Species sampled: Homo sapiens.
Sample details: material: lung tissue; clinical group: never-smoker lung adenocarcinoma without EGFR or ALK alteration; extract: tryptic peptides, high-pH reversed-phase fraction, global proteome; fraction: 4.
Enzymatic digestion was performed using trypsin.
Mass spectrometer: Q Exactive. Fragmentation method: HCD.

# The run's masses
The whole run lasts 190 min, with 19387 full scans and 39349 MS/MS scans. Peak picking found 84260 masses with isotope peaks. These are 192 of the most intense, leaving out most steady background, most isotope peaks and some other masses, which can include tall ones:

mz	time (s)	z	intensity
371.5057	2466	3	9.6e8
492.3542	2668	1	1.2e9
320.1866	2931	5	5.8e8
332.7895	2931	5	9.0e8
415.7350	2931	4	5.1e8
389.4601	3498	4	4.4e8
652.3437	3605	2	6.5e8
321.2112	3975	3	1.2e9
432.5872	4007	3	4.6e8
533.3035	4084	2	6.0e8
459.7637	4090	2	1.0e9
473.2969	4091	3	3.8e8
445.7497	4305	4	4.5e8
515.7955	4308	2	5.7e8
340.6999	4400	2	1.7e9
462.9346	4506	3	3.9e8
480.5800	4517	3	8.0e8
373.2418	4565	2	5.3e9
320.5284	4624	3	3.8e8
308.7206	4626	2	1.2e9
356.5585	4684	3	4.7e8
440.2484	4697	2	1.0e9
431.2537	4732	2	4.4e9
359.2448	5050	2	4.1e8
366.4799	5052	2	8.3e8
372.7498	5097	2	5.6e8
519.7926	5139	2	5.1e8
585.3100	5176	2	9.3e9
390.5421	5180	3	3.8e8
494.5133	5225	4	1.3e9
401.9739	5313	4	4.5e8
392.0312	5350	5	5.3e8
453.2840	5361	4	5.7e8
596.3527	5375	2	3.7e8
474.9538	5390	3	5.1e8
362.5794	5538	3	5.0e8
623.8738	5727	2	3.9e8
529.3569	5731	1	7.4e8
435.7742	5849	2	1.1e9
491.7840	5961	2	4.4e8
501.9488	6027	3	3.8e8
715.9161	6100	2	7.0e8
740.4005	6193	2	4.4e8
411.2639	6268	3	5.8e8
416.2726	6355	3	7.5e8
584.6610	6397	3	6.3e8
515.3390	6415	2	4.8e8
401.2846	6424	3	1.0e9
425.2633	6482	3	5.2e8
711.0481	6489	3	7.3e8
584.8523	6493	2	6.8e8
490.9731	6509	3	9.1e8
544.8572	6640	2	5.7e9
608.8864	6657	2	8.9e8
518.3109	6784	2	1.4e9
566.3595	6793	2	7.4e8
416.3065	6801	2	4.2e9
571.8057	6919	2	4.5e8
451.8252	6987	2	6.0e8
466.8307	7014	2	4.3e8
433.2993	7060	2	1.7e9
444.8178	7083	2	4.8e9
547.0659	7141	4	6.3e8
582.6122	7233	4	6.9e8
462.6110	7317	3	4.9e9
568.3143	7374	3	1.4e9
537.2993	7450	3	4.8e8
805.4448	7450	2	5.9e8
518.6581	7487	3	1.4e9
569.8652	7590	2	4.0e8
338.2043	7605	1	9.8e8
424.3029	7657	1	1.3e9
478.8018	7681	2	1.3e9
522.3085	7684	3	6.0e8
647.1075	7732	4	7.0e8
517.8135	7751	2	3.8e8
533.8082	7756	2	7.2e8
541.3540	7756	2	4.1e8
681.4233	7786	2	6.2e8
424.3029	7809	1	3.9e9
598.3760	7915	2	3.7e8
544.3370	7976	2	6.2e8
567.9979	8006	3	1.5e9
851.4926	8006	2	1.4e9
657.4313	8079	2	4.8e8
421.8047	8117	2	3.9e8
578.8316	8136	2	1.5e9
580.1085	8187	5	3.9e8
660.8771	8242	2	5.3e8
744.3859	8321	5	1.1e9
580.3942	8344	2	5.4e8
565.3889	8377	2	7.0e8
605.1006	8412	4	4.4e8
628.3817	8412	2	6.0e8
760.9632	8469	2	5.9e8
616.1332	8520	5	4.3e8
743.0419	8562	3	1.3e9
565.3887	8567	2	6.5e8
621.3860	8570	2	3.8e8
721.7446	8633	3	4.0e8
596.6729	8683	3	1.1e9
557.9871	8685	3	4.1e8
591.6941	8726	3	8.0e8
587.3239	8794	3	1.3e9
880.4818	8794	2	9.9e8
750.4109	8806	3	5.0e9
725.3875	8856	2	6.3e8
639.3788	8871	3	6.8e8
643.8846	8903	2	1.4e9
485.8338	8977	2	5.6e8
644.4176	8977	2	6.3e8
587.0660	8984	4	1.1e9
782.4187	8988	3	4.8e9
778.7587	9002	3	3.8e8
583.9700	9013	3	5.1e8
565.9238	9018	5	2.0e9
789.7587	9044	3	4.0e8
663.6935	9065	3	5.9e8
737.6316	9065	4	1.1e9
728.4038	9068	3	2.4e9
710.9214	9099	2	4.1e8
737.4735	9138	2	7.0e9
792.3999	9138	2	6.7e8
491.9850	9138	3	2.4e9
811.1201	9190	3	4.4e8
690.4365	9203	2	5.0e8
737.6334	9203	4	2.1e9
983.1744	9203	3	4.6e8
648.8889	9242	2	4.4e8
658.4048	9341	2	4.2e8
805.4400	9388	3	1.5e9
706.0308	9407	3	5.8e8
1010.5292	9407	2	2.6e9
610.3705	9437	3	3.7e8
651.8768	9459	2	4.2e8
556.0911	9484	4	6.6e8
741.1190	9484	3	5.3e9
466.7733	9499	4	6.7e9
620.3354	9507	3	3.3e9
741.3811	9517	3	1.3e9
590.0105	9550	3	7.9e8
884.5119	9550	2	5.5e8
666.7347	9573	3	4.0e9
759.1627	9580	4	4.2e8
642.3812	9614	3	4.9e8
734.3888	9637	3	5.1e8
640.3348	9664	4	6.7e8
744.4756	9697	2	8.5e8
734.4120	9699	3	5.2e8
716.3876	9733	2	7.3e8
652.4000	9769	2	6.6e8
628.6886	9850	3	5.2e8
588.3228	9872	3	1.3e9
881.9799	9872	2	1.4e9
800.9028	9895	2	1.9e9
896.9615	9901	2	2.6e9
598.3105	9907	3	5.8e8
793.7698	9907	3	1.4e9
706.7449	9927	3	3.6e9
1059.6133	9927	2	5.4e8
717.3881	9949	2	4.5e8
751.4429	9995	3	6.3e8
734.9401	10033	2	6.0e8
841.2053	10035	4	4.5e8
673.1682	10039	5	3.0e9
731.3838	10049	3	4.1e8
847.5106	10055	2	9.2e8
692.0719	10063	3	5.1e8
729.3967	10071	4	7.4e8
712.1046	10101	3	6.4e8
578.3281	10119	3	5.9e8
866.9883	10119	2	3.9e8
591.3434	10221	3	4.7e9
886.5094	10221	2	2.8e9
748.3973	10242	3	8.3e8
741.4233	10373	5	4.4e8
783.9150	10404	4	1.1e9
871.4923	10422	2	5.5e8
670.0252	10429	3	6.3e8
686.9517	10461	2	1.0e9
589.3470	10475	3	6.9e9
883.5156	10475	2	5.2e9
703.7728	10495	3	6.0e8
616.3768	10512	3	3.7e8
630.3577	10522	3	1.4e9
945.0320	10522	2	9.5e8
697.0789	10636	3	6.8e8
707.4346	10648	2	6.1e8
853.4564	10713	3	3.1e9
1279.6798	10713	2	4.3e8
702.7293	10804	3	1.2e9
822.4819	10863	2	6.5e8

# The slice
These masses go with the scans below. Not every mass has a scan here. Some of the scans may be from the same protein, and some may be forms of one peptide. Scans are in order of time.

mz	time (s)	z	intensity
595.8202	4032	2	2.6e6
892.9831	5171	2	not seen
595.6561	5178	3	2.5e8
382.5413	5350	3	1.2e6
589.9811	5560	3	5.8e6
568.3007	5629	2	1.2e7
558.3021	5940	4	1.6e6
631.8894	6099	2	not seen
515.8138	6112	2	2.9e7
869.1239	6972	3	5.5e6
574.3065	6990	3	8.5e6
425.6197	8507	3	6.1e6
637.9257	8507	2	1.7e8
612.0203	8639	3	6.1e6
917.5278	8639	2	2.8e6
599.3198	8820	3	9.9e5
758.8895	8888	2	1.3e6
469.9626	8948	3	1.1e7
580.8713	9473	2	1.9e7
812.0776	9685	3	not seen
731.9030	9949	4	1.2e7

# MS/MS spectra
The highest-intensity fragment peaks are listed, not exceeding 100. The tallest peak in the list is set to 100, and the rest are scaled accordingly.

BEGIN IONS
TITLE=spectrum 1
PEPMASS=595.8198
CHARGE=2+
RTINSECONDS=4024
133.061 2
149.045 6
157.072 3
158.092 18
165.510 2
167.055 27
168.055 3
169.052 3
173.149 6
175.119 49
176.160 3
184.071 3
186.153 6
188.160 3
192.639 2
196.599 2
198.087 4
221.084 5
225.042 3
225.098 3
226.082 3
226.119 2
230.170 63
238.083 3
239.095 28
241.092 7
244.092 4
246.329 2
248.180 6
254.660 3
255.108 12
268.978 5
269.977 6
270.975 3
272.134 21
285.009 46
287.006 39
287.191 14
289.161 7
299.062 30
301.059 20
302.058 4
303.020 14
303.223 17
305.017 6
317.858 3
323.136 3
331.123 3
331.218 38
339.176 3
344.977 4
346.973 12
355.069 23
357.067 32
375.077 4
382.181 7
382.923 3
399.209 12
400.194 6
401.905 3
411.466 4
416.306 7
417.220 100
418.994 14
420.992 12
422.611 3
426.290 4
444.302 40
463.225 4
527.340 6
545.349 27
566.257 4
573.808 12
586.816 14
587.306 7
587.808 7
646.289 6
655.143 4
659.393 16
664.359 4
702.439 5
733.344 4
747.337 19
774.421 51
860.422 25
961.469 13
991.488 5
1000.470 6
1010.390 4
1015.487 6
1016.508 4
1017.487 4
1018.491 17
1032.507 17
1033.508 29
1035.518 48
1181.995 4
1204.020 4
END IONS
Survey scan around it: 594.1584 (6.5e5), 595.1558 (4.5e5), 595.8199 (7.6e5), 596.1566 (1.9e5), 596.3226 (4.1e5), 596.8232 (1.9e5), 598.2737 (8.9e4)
Peak identities: 158.092: y1-NH3 | 175.119: y1 | 230.170: tag ion | 272.134: y2-NH3 | 289.161: y2 | 303.223: a1 | 331.123: int TND | 331.218: b1 | 399.209: y3-H2O | 400.194: y3-NH3 | 416.306: a2 | 417.220: y3 | 426.290: b2-H2O | 444.302: b2 | 527.340: b3-H2O | 545.349: b3 | 586.816: prec-H2O++ | 587.306: prec-NH3++ | 587.808: prec-NH3++ 13C | 646.289: y5 | 659.393: b4 | 747.337: y6 | 774.421: b5 | 860.422: y7
Peptide call: [+229.1629]-TITNDQNR - 99%
Protein: Endoplasmic reticulum chaperone BiP (HSPA5, P11021)

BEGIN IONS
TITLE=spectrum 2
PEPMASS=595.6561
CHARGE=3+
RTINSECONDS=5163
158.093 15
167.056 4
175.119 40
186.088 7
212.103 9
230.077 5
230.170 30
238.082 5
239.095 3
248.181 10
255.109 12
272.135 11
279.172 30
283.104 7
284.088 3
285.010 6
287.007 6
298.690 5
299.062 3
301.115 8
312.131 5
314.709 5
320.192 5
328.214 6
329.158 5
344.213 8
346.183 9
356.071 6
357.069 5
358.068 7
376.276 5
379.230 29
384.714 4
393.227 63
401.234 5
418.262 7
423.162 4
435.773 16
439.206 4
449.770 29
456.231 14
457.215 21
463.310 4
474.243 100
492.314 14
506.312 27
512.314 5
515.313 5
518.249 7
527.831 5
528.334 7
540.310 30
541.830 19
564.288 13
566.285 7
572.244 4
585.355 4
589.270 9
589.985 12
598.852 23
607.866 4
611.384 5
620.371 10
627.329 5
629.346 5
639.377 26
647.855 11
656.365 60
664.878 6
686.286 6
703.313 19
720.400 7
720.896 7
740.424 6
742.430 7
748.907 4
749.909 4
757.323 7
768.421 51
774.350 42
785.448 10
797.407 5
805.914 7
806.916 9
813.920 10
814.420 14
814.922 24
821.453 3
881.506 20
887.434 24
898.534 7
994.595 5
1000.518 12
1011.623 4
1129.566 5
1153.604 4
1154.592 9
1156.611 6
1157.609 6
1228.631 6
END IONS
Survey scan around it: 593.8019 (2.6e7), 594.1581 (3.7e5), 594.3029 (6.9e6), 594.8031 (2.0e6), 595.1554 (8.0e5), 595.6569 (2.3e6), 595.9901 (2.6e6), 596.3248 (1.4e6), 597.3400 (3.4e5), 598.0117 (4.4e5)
Peak identities: 158.093: y1-NH3 | 175.119: y1 | 186.088: int AN | 230.077: int ND | 230.170: tag ion | 272.135: y2-NH3 | 279.172: b3++ | 301.115: int AND | 320.192: b4-NH3++ | 329.158: y3-NH3 | 344.213: b1 | 346.183: y3 | 384.714: b5-NH3++ | 393.227: b5++ | 401.234: b2 | 449.770: b6++ | 456.231: y4-H2O | 457.215: y4-NH3 | 474.243: y4 | 506.312: b7++ | 540.310: b3-NH3 | 541.830: b8++ | 572.244: y5-NH3 | 589.270: y5 | 589.985: prec-NH3+++ | 598.852: b9++ | 639.377: b4-NH3 | 647.855: b10-NH3++ | 656.365: b10++ | 686.286: y6-NH3 | 703.313: y6 | 720.400: b11++ | 720.896: b11++ 13C | 748.907: b12++ | 757.323: y7-NH3 | 768.421: b5-NH3 | 774.350: y7 | 785.448: b5 | 797.407: b13-NH3++ | 881.506: b6-NH3 | 887.434: y8 | 898.534: b6 | 994.595: b7-NH3 | 1000.518: y9 | 1011.623: b7 | 1129.566: y10 | 1228.631: y11
Peptide call: [+229.1629]-NGRVEIIANDQGNR - 99%
Protein: Endoplasmic reticulum chaperone BiP (HSPA5, P11021)

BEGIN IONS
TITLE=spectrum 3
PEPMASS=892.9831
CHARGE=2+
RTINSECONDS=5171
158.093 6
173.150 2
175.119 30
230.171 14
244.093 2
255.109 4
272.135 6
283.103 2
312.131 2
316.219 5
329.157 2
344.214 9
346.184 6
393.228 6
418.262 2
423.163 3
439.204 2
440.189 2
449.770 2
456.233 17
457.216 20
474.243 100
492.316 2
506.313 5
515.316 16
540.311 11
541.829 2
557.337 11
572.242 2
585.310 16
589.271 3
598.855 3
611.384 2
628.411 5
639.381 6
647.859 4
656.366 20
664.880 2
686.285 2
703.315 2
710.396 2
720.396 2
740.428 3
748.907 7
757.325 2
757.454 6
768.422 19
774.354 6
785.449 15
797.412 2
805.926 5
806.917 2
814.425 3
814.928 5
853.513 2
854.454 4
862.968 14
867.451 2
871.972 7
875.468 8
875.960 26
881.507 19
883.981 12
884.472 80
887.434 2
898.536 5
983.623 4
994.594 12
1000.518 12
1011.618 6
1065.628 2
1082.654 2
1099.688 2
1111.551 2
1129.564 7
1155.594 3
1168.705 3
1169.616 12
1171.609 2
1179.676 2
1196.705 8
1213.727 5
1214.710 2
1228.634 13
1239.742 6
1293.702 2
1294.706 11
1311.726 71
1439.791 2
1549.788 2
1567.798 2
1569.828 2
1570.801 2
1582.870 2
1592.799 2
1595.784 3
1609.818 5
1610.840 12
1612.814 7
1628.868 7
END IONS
Same neutral mass as scan 2, in a different charge state and at about the same time. The peaks in common include that scan's y4, y5, y6, y7, y8, y9, y10 and y11.
Peak identities: 158.093: y1-NH3 | 175.119: y1 | 230.171: tag ion | 244.093: int DQ | 272.135: y2-NH3 | 316.219: a1 | 329.157: y3-NH3 | 344.214: b1 | 346.184: y3 | 456.233: y4-H2O | 457.216: y4-NH3 | 474.243: y4 | 506.313: b7++ | 540.311: b3-NH3 | 541.829: b8++ | 557.337: b3 | 572.242: y5-NH3 | 589.271: y5 | 598.855: b9++ | 639.381: b4-NH3 | 647.859: b10-NH3++ | 656.366: b10++ | 686.285: y6-NH3 | 703.315: y6 | 720.396: b11++ | 748.907: b12++ | 757.325: y7-NH3 | 757.454: a5 | 768.422: b5-NH3 | 774.354: y7 | 785.449: b5 | 797.412: b13-NH3++ | 805.926: b13++ | 881.507: b6-NH3 | 883.981: prec-H2O++ | 884.472: prec-NH3++ | 887.434: y8 | 898.536: b6 | 983.623: a7 | 994.594: b7-NH3 | 1000.518: y9 | 1011.618: b7 | 1065.628: b8-NH3 | 1082.654: b8 | 1111.551: y10-H2O | 1129.564: y10 | 1168.705: a9 | 1179.676: b9-NH3 | 1196.705: b9 | 1228.634: y11 | 1294.706: b10-NH3 | 1311.726: b10 | 1439.791: b11 | 1610.840: b13
Peptide call: [+229.1629]-NGRVEIIANDQGNR - 99%
Protein: Endoplasmic reticulum chaperone BiP (HSPA5, P11021)

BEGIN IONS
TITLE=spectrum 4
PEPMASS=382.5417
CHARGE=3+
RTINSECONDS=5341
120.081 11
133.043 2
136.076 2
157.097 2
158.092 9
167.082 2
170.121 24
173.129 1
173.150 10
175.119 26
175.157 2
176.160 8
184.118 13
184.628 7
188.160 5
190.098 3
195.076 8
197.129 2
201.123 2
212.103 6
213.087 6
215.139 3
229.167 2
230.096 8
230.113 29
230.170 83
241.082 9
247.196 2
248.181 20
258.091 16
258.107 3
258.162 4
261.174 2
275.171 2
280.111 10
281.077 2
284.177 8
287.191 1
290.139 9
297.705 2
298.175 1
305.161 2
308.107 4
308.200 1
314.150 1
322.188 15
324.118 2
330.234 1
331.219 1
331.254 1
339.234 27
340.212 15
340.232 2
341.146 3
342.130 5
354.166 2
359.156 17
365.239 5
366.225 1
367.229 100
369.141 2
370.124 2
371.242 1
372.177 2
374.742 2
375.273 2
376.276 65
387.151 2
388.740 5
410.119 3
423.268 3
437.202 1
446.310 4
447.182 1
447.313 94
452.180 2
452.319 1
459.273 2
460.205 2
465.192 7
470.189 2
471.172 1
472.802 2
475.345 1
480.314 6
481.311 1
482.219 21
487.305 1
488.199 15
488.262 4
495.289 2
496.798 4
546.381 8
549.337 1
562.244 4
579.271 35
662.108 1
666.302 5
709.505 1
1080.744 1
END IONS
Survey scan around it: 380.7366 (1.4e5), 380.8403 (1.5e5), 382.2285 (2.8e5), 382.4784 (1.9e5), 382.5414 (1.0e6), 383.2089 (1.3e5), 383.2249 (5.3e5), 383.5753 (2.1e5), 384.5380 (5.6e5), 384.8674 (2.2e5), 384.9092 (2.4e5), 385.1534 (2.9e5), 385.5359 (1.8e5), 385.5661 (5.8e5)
Peak identities: 120.081: imm. F | 133.043: imm. C(cam) | 158.092: y1-NH3 | 175.119: y1 | 184.118: b1++ | 230.170: tag ion | 275.171: b3-H2O++ | 284.177: b3++ | 290.139: y4++ | 298.175: int LSP | 305.161: y2-NH3 | 322.188: y2 | 339.234: a1 | 367.229: b1 | 452.319: a2 | 465.192: y3-NH3 | 480.314: b2 | 482.219: y3 | 549.337: b3-H2O | 562.244: y4-NH3 | 579.271: y4 | 666.302: y5
Peptide call: [+229.1629]-HLSPC[+57.0215]FR - 99%
Protein: Small ribosomal subunit protein uS17 (RPS11, P62280)

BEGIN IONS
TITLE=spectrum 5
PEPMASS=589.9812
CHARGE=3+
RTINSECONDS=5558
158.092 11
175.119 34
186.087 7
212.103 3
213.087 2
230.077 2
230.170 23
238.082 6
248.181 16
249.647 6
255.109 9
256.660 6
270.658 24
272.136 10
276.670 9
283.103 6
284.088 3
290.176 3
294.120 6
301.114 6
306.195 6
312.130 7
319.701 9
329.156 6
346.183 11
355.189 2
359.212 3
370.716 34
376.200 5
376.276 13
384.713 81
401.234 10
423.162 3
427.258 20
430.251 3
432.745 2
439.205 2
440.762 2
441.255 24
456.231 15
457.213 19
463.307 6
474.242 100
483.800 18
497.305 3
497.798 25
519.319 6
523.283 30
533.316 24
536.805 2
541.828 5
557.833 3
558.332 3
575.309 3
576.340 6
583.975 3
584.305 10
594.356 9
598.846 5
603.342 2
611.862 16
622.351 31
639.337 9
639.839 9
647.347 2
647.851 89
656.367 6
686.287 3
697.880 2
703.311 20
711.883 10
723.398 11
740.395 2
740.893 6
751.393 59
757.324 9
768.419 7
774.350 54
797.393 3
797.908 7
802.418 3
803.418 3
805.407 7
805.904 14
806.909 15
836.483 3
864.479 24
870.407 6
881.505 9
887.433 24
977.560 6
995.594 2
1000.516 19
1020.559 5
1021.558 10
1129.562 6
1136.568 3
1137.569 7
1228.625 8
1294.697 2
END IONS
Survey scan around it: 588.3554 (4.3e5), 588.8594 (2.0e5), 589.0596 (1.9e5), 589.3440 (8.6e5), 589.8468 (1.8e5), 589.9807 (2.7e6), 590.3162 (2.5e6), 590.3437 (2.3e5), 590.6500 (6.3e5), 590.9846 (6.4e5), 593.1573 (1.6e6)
Compared with scan 2, the neutral mass is about 17.02 Da lighter. Shared peaks include that scan's y3, y4, y6, y7, y8, y9, y10 and y11. Shifted by that mass, divided by the ion's charge: scan 2's b3++ to 270.658, b5 to 768.419, b5++ to 384.713, b6 to 881.505, b6++ to 441.255.
Peak identities: 158.092: y1-NH3 | 175.119: y1 | 186.087: int AN | 230.077: int ND | 230.170: tag ion | 270.658: b3++ | 272.136: y2-NH3 | 301.114: int AND | 329.156: y3-NH3 | 346.183: y3 | 376.200: b5-NH3++ | 384.713: b5++ | 427.258: int EIIA | 432.745: b6-NH3++ | 441.255: b6++ | 456.231: y4-H2O | 457.213: y4-NH3 | 474.242: y4 | 497.798: b7++ | 523.283: b3-NH3 | 533.316: b8++ | 583.975: prec-H2O+++ | 584.305: prec-NH3+++ | 622.351: b4-NH3 | 639.337: b10-NH3++ | 639.839: b10-NH3++ 13C | 647.851: b10++ | 686.287: y6-NH3 | 703.311: y6 | 711.883: b11++ | 740.395: b12++ | 751.393: b5-NH3 | 757.324: y7-NH3 | 768.419: b5 | 774.350: y7 | 864.479: b6-NH3 | 870.407: y8-NH3 | 881.505: b6 | 887.433: y8 | 977.560: b7-NH3 | 1000.516: y9 | 1129.562: y10 | 1228.625: y11 | 1294.697: b10
Peptide call: [+229.1629]-N[-17.0265]GRVEIIANDQGNR - 55%; something unlisted - 45%
Protein: Endoplasmic reticulum chaperone BiP (HSPA5, P11021), if the peptide is right

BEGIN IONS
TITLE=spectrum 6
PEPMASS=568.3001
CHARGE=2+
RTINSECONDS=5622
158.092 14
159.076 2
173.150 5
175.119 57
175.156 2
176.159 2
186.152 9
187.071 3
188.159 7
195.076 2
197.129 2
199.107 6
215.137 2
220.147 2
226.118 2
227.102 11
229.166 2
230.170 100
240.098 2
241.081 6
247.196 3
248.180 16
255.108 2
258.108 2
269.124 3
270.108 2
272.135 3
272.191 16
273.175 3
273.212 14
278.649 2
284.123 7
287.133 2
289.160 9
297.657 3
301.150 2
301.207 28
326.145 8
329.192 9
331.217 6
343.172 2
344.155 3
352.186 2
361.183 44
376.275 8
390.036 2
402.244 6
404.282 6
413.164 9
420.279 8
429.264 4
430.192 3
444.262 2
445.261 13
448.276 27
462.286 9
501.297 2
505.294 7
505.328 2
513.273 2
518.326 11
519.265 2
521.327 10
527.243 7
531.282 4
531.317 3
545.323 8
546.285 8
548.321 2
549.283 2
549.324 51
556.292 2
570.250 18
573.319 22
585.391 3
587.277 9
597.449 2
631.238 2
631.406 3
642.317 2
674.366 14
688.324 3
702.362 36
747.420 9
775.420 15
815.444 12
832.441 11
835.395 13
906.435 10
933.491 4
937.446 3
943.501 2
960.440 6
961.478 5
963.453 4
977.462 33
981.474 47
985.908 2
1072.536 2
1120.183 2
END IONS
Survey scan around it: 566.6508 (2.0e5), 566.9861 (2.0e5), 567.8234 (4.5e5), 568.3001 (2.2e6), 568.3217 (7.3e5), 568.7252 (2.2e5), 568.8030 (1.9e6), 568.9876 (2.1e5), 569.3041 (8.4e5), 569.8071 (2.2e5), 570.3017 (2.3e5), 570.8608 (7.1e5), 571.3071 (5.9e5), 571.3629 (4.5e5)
Peak identities: 158.092: y1-NH3 | 175.119: y1 | 230.170: tag ion | 273.212: a1 | 284.123: int PEG | 287.133: y2-NH3 | 301.207: b1 | 343.172: y3-H2O | 344.155: y3-NH3 | 361.183: y3 | 413.164: int PEGE | 420.279: a2 | 448.276: b2 | 521.327: a3 | 531.317: b3-H2O | 549.324: b3 | 570.250: y5-NH3 | 587.277: y5 | 688.324: y6 | 747.420: a5 | 775.420: b5 | 832.441: b6 | 835.395: y7 | 933.491: a7 | 961.478: b7
Peptide call: [+229.1629]-AFTPEGER - 99%
Protein: Endoplasmic reticulum chaperone BiP (HSPA5, P11021)

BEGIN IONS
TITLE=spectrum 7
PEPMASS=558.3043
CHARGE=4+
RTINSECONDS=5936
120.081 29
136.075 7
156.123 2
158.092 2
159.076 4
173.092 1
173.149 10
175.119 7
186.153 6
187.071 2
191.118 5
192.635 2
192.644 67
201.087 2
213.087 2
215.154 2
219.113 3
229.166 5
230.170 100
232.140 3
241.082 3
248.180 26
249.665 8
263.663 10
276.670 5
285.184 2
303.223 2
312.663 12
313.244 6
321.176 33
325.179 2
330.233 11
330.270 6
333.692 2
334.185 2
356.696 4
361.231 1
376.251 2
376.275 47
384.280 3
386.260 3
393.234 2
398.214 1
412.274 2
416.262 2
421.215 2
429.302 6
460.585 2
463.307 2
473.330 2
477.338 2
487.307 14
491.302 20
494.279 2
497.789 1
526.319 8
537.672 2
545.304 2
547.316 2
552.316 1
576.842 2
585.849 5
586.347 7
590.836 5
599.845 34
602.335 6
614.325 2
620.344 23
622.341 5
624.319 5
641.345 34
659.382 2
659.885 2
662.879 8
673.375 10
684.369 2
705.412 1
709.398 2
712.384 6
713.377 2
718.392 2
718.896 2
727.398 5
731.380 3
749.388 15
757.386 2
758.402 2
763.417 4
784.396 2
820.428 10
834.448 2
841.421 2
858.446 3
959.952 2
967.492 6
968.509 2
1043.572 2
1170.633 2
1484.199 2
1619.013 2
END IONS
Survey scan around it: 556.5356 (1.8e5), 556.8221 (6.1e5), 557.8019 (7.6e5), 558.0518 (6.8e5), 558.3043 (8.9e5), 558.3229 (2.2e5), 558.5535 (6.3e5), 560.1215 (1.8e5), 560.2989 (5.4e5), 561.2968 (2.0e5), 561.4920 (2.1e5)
Peak identities: 120.081: imm. F | 230.170: tag ion | 376.275: y1 | 412.274: b2-CH4SO | 491.302: y2 | 526.319: b3-CH4SO | 602.335: y3-H2O | 620.344: y3 | 641.345: b4-CH4SO | 662.879: y7++ | 673.375: int DAEK[+229.1629] | 705.412: int AEK[+229.1629]F | 712.384: b5-CH4SO | 718.392: y8-H2O++ | 718.896: y8-H2O++ 13C | 727.398: y8++ | 731.380: y4-H2O | 749.388: y4 | 820.428: y5 | 841.421: b6-CH4SO | 967.492: y6
Peptide call: [+229.1629]-M[+15.9949]VNDAEK[+229.1629]FAEEDK[+229.1629] isolated at M+1 - 85%; something unlisted - 15%
Protein: Endoplasmic reticulum chaperone BiP (HSPA5, P11021)

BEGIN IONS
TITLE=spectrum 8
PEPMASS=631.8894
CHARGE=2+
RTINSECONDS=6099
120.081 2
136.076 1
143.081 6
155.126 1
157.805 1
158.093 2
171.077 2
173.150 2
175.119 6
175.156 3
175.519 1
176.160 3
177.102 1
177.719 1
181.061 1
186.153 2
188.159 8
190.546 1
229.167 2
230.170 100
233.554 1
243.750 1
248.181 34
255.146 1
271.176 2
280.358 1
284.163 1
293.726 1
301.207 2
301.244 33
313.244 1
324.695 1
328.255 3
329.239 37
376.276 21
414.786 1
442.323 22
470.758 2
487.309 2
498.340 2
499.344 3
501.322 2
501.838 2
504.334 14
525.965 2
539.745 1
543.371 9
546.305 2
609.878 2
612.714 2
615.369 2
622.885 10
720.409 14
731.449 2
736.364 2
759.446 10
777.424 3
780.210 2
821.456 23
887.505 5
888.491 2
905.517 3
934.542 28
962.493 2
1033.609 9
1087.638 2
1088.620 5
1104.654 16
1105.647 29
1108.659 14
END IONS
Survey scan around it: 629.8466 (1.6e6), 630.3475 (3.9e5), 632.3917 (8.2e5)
Peak identities: 230.170: tag ion | 301.244: a1 | 329.239: b1 | 376.276: y1 | 442.323: b2 | 487.309: y2-NH3 | 504.334: y2 | 543.371: b3 | 615.369: y3-H2O | 622.885: prec-H2O++ | 720.409: y4 | 731.449: a5 | 759.446: b5 | 821.456: y5 | 887.505: b6 | 934.542: y6
Peptide call: [+229.1629]-VLTSEQK[+229.1629] - 98%
Protein: Uridine-cytidine kinase 2 (UCK2, Q9BZX2)

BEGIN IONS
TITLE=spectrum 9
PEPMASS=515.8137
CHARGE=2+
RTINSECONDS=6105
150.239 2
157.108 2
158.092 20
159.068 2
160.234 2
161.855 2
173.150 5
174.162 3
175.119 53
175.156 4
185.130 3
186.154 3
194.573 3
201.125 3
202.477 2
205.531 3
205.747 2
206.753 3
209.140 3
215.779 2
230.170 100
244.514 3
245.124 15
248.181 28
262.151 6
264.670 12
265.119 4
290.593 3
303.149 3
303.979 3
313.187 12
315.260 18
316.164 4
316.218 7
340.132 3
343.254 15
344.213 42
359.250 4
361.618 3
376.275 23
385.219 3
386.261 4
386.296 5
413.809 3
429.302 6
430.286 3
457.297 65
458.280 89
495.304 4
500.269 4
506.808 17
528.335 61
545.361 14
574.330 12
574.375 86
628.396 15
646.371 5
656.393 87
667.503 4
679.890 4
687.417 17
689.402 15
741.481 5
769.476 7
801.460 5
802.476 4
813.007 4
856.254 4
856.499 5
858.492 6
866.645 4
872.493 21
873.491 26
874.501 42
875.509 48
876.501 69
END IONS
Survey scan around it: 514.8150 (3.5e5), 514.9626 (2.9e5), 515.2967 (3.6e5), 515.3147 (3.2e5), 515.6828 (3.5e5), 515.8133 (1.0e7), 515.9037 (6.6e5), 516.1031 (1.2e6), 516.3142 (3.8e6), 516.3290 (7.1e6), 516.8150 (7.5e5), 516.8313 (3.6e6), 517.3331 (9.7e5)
Peak identities: 157.108: y1-H2O | 158.092: y1-NH3 | 175.119: y1 | 230.170: tag ion | 245.124: y2-NH3 | 262.151: y2 | 313.187: int LAQ | 316.218: a1 | 344.213: b1 | 429.302: a2 | 457.297: b2 | 506.808: prec-H2O++ | 528.335: b3 | 574.330: y5 | 628.396: a4 | 656.393: b4 | 687.417: y6 | 741.481: a5 | 769.476: b5
Peptide call: [+229.1629]-NLAQLSR - 98%
Protein: Eosinophil peroxidase (EPX, P11678)

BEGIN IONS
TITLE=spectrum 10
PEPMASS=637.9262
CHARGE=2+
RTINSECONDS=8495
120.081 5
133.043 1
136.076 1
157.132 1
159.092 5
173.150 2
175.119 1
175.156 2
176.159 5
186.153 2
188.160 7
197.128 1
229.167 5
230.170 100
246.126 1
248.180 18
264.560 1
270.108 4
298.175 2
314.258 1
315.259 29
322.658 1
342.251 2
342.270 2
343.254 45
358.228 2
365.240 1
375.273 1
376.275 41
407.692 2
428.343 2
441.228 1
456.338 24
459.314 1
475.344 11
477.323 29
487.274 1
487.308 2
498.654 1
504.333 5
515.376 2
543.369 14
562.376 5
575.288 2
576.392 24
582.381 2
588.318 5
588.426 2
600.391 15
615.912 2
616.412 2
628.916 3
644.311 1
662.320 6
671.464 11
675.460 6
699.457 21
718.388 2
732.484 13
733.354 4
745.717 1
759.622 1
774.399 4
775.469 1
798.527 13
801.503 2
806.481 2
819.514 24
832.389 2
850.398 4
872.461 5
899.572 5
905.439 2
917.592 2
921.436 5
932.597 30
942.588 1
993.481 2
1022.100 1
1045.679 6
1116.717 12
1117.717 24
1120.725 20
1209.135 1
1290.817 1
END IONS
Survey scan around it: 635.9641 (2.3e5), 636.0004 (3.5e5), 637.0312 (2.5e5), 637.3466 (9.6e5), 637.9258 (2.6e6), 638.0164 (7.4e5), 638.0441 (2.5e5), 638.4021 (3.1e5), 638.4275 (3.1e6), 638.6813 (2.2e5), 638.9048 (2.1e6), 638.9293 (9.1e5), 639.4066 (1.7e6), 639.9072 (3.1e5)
Peak identities: 230.170: tag ion | 315.259: a1 | 343.254: b1 | 358.228: y5-NH3++ | 376.275: y1 | 428.343: a2 | 456.338: b2 | 459.314: y2-H2O | 477.323: y2 | 515.376: a3 | 543.369: b3 | 576.392: y3 | 582.381: b4-H2O | 600.391: b4 | 628.916: prec-H2O++ | 671.464: a5 | 675.460: y4 | 699.457: b5 | 732.484: y5 | 798.527: b6 | 801.503: y6-H2O | 819.514: y6 | 899.572: b7 | 932.597: y7
Peptide call: [+229.1629]-ILSGVVTK[+229.1629] - 99%
Protein: Small ribosomal subunit protein uS17 (RPS11, P62280)

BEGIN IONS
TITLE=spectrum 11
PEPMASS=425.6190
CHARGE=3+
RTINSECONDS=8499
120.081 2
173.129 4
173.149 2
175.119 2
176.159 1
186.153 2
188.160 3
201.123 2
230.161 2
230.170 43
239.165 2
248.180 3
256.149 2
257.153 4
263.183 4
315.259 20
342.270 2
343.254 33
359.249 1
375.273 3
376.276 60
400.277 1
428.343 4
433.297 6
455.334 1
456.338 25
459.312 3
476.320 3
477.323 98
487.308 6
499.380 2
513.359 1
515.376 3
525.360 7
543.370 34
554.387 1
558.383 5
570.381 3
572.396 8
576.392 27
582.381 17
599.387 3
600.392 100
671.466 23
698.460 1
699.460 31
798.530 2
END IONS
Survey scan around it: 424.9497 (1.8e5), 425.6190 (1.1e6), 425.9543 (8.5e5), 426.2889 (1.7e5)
Same neutral mass as scan 10, at another charge and at about the same time. Shared peaks include that scan's b2, b3, b4, b5, b6, y1, y2 and y3.
Peak identities: 173.129: int LS-CO | 201.123: int LS | 230.161: y2-H2O++ | 230.170: tag ion | 239.165: y2++ | 315.259: a1 | 343.254: b1 | 359.249: y1-NH3 | 376.276: y1 | 428.343: a2 | 456.338: b2 | 459.312: y2-H2O | 477.323: y2 | 515.376: a3 | 525.360: b3-H2O | 543.370: b3 | 558.383: y3-H2O | 572.396: a4 | 576.392: y3 | 582.381: b4-H2O | 600.392: b4 | 671.466: a5 | 699.460: b5 | 798.530: b6
Peptide call: [+229.1629]-ILSGVVTK[+229.1629] - 99%
Protein: Small ribosomal subunit protein uS17 (RPS11, P62280)

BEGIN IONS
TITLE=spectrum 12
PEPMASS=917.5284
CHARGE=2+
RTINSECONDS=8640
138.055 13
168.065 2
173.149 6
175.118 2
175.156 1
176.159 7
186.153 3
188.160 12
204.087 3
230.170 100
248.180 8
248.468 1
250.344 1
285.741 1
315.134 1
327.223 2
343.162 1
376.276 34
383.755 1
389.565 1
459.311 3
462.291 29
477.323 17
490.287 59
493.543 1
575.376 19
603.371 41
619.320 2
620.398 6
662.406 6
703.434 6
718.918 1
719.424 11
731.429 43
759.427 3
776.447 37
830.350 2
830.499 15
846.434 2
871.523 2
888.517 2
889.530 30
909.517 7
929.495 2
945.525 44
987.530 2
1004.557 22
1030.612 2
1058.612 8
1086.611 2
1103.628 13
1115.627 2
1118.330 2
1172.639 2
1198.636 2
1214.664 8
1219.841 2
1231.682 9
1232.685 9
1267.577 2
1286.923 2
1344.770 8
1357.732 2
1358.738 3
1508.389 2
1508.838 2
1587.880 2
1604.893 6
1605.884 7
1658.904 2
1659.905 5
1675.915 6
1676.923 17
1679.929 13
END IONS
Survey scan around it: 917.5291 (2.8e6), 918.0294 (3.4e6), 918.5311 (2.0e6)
Peak identities: 230.170: tag ion | 327.223: b1 | 343.162: int QVD | 376.276: y1 | 459.311: y2-H2O | 462.291: a2 | 477.323: y2 | 490.287: b2 | 575.376: a3 | 603.371: b3 | 662.406: y4 | 703.434: a4 | 719.424: y5 | 731.429: b4 | 759.427: y6-NH3 | 776.447: y6 | 830.499: b5 | 871.523: y7-H2O | 889.530: y7 | 945.525: b6 | 987.530: y8-NH3 | 1004.557: y8 | 1030.612: a7 | 1058.612: b7 | 1103.628: y9 | 1115.627: b8 | 1214.664: y10-NH3 | 1231.682: y10 | 1232.685: y10 13C | 1344.770: y11 | 1357.732: b11 | 1358.738: b11 13C
Peptide call: [+229.1629]-PYIQVDIGGGQTK[+229.1629] - 99%
Protein: Endoplasmic reticulum chaperone BiP (HSPA5, P11021)

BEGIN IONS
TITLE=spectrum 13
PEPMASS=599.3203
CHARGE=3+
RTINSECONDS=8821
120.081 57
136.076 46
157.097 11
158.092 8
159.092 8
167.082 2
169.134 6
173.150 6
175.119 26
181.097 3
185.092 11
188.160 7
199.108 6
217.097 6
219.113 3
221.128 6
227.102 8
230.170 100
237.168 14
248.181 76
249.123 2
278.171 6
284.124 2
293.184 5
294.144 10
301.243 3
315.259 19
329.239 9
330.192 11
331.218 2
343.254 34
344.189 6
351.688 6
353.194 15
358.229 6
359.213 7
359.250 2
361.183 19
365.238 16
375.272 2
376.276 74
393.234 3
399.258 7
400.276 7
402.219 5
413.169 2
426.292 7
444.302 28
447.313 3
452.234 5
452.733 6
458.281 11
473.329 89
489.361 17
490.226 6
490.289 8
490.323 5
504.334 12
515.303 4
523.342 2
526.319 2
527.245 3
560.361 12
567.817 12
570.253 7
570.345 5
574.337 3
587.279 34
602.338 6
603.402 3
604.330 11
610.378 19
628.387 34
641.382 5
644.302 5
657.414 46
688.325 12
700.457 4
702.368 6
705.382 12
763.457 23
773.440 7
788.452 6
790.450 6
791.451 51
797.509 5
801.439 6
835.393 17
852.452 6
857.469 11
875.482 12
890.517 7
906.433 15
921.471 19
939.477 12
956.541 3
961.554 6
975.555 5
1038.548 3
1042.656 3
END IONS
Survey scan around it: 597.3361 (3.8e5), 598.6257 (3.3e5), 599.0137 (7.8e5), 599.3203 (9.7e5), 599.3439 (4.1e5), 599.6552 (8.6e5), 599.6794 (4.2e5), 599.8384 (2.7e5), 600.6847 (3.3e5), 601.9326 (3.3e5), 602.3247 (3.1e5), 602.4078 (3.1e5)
Compared with scan 6, the neutral mass is about 660.35 Da heavier. Recurring here: scan 6's y1, y3, y5, y6 and y7. Moved by the same mass: that scan's b1 to 961.554 (b7 here).
Peak identities: 120.081: imm. F | 136.076: imm. Y | 158.092: y1-NH3 | 175.119: y1 | 181.097: y3++ | 230.170: tag ion | 284.124: int PEG | 294.144: y5++ | 315.259: a1 | 343.254: b1 | 361.183: y3 | 413.169: int PEGE | 426.292: b2-H2O | 444.302: b2 | 490.226: y4 | 523.342: b3-H2O | 570.253: y5-NH3 | 587.279: y5 | 610.378: b4-H2O | 628.387: b4 | 688.325: y6 | 763.457: a5 | 773.440: b5-H2O | 791.451: b5 | 835.393: y7 | 890.517: b6 | 906.433: y8 | 961.554: b7
Peptide call: [+229.1629]-ITPSYVAFTPEGER - 99%
Protein: Endoplasmic reticulum chaperone BiP (HSPA5, P11021)

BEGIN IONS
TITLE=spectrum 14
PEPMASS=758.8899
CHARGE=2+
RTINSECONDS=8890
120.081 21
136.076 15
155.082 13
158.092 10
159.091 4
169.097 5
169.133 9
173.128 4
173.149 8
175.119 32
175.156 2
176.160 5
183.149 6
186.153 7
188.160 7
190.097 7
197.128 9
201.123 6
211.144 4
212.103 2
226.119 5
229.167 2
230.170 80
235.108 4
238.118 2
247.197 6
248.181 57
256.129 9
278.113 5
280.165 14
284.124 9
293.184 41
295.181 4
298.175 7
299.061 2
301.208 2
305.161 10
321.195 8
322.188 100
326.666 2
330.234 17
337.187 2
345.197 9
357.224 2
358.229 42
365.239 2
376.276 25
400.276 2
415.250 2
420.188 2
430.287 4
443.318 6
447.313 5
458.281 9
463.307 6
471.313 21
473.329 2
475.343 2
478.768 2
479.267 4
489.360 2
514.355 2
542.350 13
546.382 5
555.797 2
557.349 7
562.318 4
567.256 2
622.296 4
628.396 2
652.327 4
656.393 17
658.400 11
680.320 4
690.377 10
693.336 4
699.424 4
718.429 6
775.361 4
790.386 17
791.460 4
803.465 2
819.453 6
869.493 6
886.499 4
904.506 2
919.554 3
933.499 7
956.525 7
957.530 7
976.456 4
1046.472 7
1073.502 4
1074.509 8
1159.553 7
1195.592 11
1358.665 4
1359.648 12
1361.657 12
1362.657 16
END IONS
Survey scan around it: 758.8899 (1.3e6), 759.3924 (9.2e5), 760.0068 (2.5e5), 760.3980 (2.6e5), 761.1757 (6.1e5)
Peak identities: 120.081: imm. F | 136.076: imm. Y | 158.092: y1-NH3 | 175.119: y1 | 230.170: tag ion | 305.161: y2-NH3 | 322.188: y2 | 330.234: a1 | 358.229: b1 | 420.188: y3-NH3 | 443.318: a2 | 471.313: b2 | 514.355: a3 | 542.350: b3 | 567.256: y4-NH3 | 628.396: a4 | 656.393: b4 | 680.320: y5-H2O | 791.460: a5 | 819.453: b5 | 933.499: b6 | 1046.472: y8 | 1159.553: y9 | 1195.592: b8
Peptide call: [+229.1629]-QLANYNFDFR - 99%
Protein: Phosphatidylserine lipase ABHD16A (ABHD16A, O95870)

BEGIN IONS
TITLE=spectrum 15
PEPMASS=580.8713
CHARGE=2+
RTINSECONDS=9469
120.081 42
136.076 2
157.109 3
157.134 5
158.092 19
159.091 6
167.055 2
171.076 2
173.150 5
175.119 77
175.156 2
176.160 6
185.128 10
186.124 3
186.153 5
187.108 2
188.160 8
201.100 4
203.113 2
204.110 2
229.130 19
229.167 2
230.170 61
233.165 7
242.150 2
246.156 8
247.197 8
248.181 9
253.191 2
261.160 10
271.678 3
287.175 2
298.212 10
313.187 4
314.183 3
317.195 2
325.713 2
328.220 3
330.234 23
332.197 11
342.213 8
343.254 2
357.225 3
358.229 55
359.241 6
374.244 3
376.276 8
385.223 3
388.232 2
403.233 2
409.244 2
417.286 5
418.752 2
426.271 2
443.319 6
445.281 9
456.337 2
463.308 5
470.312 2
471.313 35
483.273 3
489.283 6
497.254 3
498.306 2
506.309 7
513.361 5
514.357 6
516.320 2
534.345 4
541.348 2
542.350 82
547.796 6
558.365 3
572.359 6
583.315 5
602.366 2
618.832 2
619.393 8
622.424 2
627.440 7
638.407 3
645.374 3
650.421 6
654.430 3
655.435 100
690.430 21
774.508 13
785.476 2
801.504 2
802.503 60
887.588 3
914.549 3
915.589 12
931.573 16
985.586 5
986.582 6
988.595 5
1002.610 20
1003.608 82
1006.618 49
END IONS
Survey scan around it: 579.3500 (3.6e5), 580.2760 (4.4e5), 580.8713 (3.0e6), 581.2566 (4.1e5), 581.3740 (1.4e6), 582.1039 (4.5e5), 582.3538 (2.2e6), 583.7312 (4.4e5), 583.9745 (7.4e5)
Peak identities: 120.081: imm. F | 157.109: y1-H2O | 157.134: int LA-CO | 158.092: y1-NH3 | 175.119: y1 | 185.128: int LA | 229.130: y2-NH3 | 230.170: tag ion | 233.165: int LF-CO | 246.156: y2 | 261.160: int LF | 298.212: int LAL | 330.234: a1 | 332.197: int ALF | 342.213: y3-NH3 | 358.229: b1 | 359.241: y3 | 374.244: int LFL | 443.319: a2 | 445.281: int LALF | 471.313: b2 | 489.283: y4-NH3 | 506.309: y4 | 514.357: a3 | 542.350: b3 | 572.359: prec-NH3++ | 602.366: y5-NH3 | 619.393: y5 | 627.440: a4 | 638.407: b4-NH3 | 655.435: b4 | 690.430: y6 | 774.508: a5 | 785.476: b5-NH3 | 802.503: b5 | 887.588: a6 | 915.589: b6
Peptide call: [+229.1629]-QLALFLAR - 99%
Protein: Phosphatidylserine lipase ABHD16A (ABHD16A, O95870)

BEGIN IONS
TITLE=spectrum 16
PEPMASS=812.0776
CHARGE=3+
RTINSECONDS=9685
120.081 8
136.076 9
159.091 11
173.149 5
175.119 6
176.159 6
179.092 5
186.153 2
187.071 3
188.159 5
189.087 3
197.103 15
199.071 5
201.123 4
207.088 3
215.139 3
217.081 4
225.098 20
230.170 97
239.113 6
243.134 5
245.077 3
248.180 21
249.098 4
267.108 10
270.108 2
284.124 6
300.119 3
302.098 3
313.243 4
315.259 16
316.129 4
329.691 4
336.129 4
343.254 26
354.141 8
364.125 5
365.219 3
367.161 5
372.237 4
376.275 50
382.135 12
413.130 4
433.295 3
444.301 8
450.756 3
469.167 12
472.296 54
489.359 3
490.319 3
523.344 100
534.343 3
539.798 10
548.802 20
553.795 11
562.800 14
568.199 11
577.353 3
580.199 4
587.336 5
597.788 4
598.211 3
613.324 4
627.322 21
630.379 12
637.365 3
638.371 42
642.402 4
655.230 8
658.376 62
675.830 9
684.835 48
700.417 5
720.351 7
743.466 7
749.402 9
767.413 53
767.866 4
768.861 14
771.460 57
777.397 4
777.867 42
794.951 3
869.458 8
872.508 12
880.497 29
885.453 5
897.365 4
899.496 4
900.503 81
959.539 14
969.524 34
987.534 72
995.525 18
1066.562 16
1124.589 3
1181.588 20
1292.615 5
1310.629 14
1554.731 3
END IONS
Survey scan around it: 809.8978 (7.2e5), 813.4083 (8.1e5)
Peak identities: 120.081: imm. F | 159.091: imm. W | 187.071: int DA | 189.087: int ES-CO | 197.103: int SH-CO | 199.071: int ES-H2O | 207.088: int SH-H2O | 215.139: int LE-CO | 217.081: int ES | 225.098: int SH | 230.170: tag ion | 239.113: int HQ[+0.9840]-CO | 243.134: int LE | 245.077: int Q[+0.9840]D | 267.108: int HQ[+0.9840] | 302.098: int DAD | 315.259: a1 | 316.129: int EW | 336.129: int ESH-H2O | 343.254: b1 | 354.141: int ESH | 376.275: y1 | 382.135: int HQ[+0.9840]D | 444.301: a2 | 469.167: int SHQ[+0.9840]D | 472.296: b2 | 523.344: y2 | 553.795: b7-H2O++ | 562.800: b7++ | 627.322: b8++ | 630.379: a3 | 638.371: y3 | 658.376: b3 | 675.830: b9-H2O++ | 684.835: b9++ | 720.351: b10++ | 743.466: a4 | 749.402: y4-H2O | 767.413: y4 | 767.866: y11++ | 768.861: b11-H2O++ | 771.460: b4 | 777.867: b11++ | 872.508: a5 | 880.497: y5 | 900.503: b5 | 959.539: a6 | 969.524: b6-H2O | 987.534: b6 | 995.525: y6 | 1066.562: y7 | 1124.589: b7 | 1181.588: y8 | 1292.615: y9-H2O | 1310.629: y9 | 1554.731: b11
Peptide call: [+229.1629]-IEWLESHQ[+0.9840]DADIEDFK[+229.1629] - 99%
Protein: Endoplasmic reticulum chaperone BiP (HSPA5, P11021)

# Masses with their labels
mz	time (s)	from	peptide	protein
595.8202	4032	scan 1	[+229.1629]-TITNDQNR	HSPA5
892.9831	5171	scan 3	[+229.1629]-NGRVEIIANDQGNR	HSPA5
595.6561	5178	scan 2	[+229.1629]-NGRVEIIANDQGNR	HSPA5
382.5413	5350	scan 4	[+229.1629]-HLSPC[+57.0215]FR	RPS11
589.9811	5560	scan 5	[+229.1629]-N[-17.0265]GRVEIIANDQGNR (uncertain)	HSPA5, if the peptide is right
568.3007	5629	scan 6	[+229.1629]-AFTPEGER	HSPA5
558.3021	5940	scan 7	[+229.1629]-M[+15.9949]VNDAEK[+229.1629]FAEEDK[+229.1629] isolated at M+1	HSPA5
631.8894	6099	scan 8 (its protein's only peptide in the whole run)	[+229.1629]-VLTSEQK[+229.1629]	UCK2 (rests on one peptide)
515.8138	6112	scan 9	[+229.1629]-NLAQLSR	EPX
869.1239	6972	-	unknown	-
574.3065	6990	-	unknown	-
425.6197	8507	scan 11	[+229.1629]-ILSGVVTK[+229.1629]	RPS11
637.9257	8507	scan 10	[+229.1629]-ILSGVVTK[+229.1629]	RPS11
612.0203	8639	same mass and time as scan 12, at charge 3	[+229.1629]-PYIQVDIGGGQTK[+229.1629]	HSPA5
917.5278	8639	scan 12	[+229.1629]-PYIQVDIGGGQTK[+229.1629]	HSPA5
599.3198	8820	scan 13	[+229.1629]-ITPSYVAFTPEGER	HSPA5
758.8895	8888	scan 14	[+229.1629]-QLANYNFDFR	ABHD16A
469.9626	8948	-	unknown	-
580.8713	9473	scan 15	[+229.1629]-QLALFLAR	ABHD16A
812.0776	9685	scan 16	[+229.1629]-IEWLESHQ[+0.9840]DADIEDFK[+229.1629]	HSPA5
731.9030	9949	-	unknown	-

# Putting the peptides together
- Scans 1, 2, 3, 6, 7, 12, 13 and 16: 7 peptides of Endoplasmic reticulum chaperone BiP (HSPA5, P11021). These scans cover residues 47-74, 126-138, 525-532, 541-553 and 602-617 of its 654 residues. Scan 5 may belong here too.
- Scans 4, 10 and 11: 2 peptides of Small ribosomal subunit protein uS17 (RPS11, P62280). These scans cover residues 72-79 and 112-118 of its 158 residues.
- Scans 14 and 15: 2 peptides of Phosphatidylserine lipase ABHD16A (ABHD16A, O95870). These scans cover residues 145-154 and 526-533 of its 558 residues.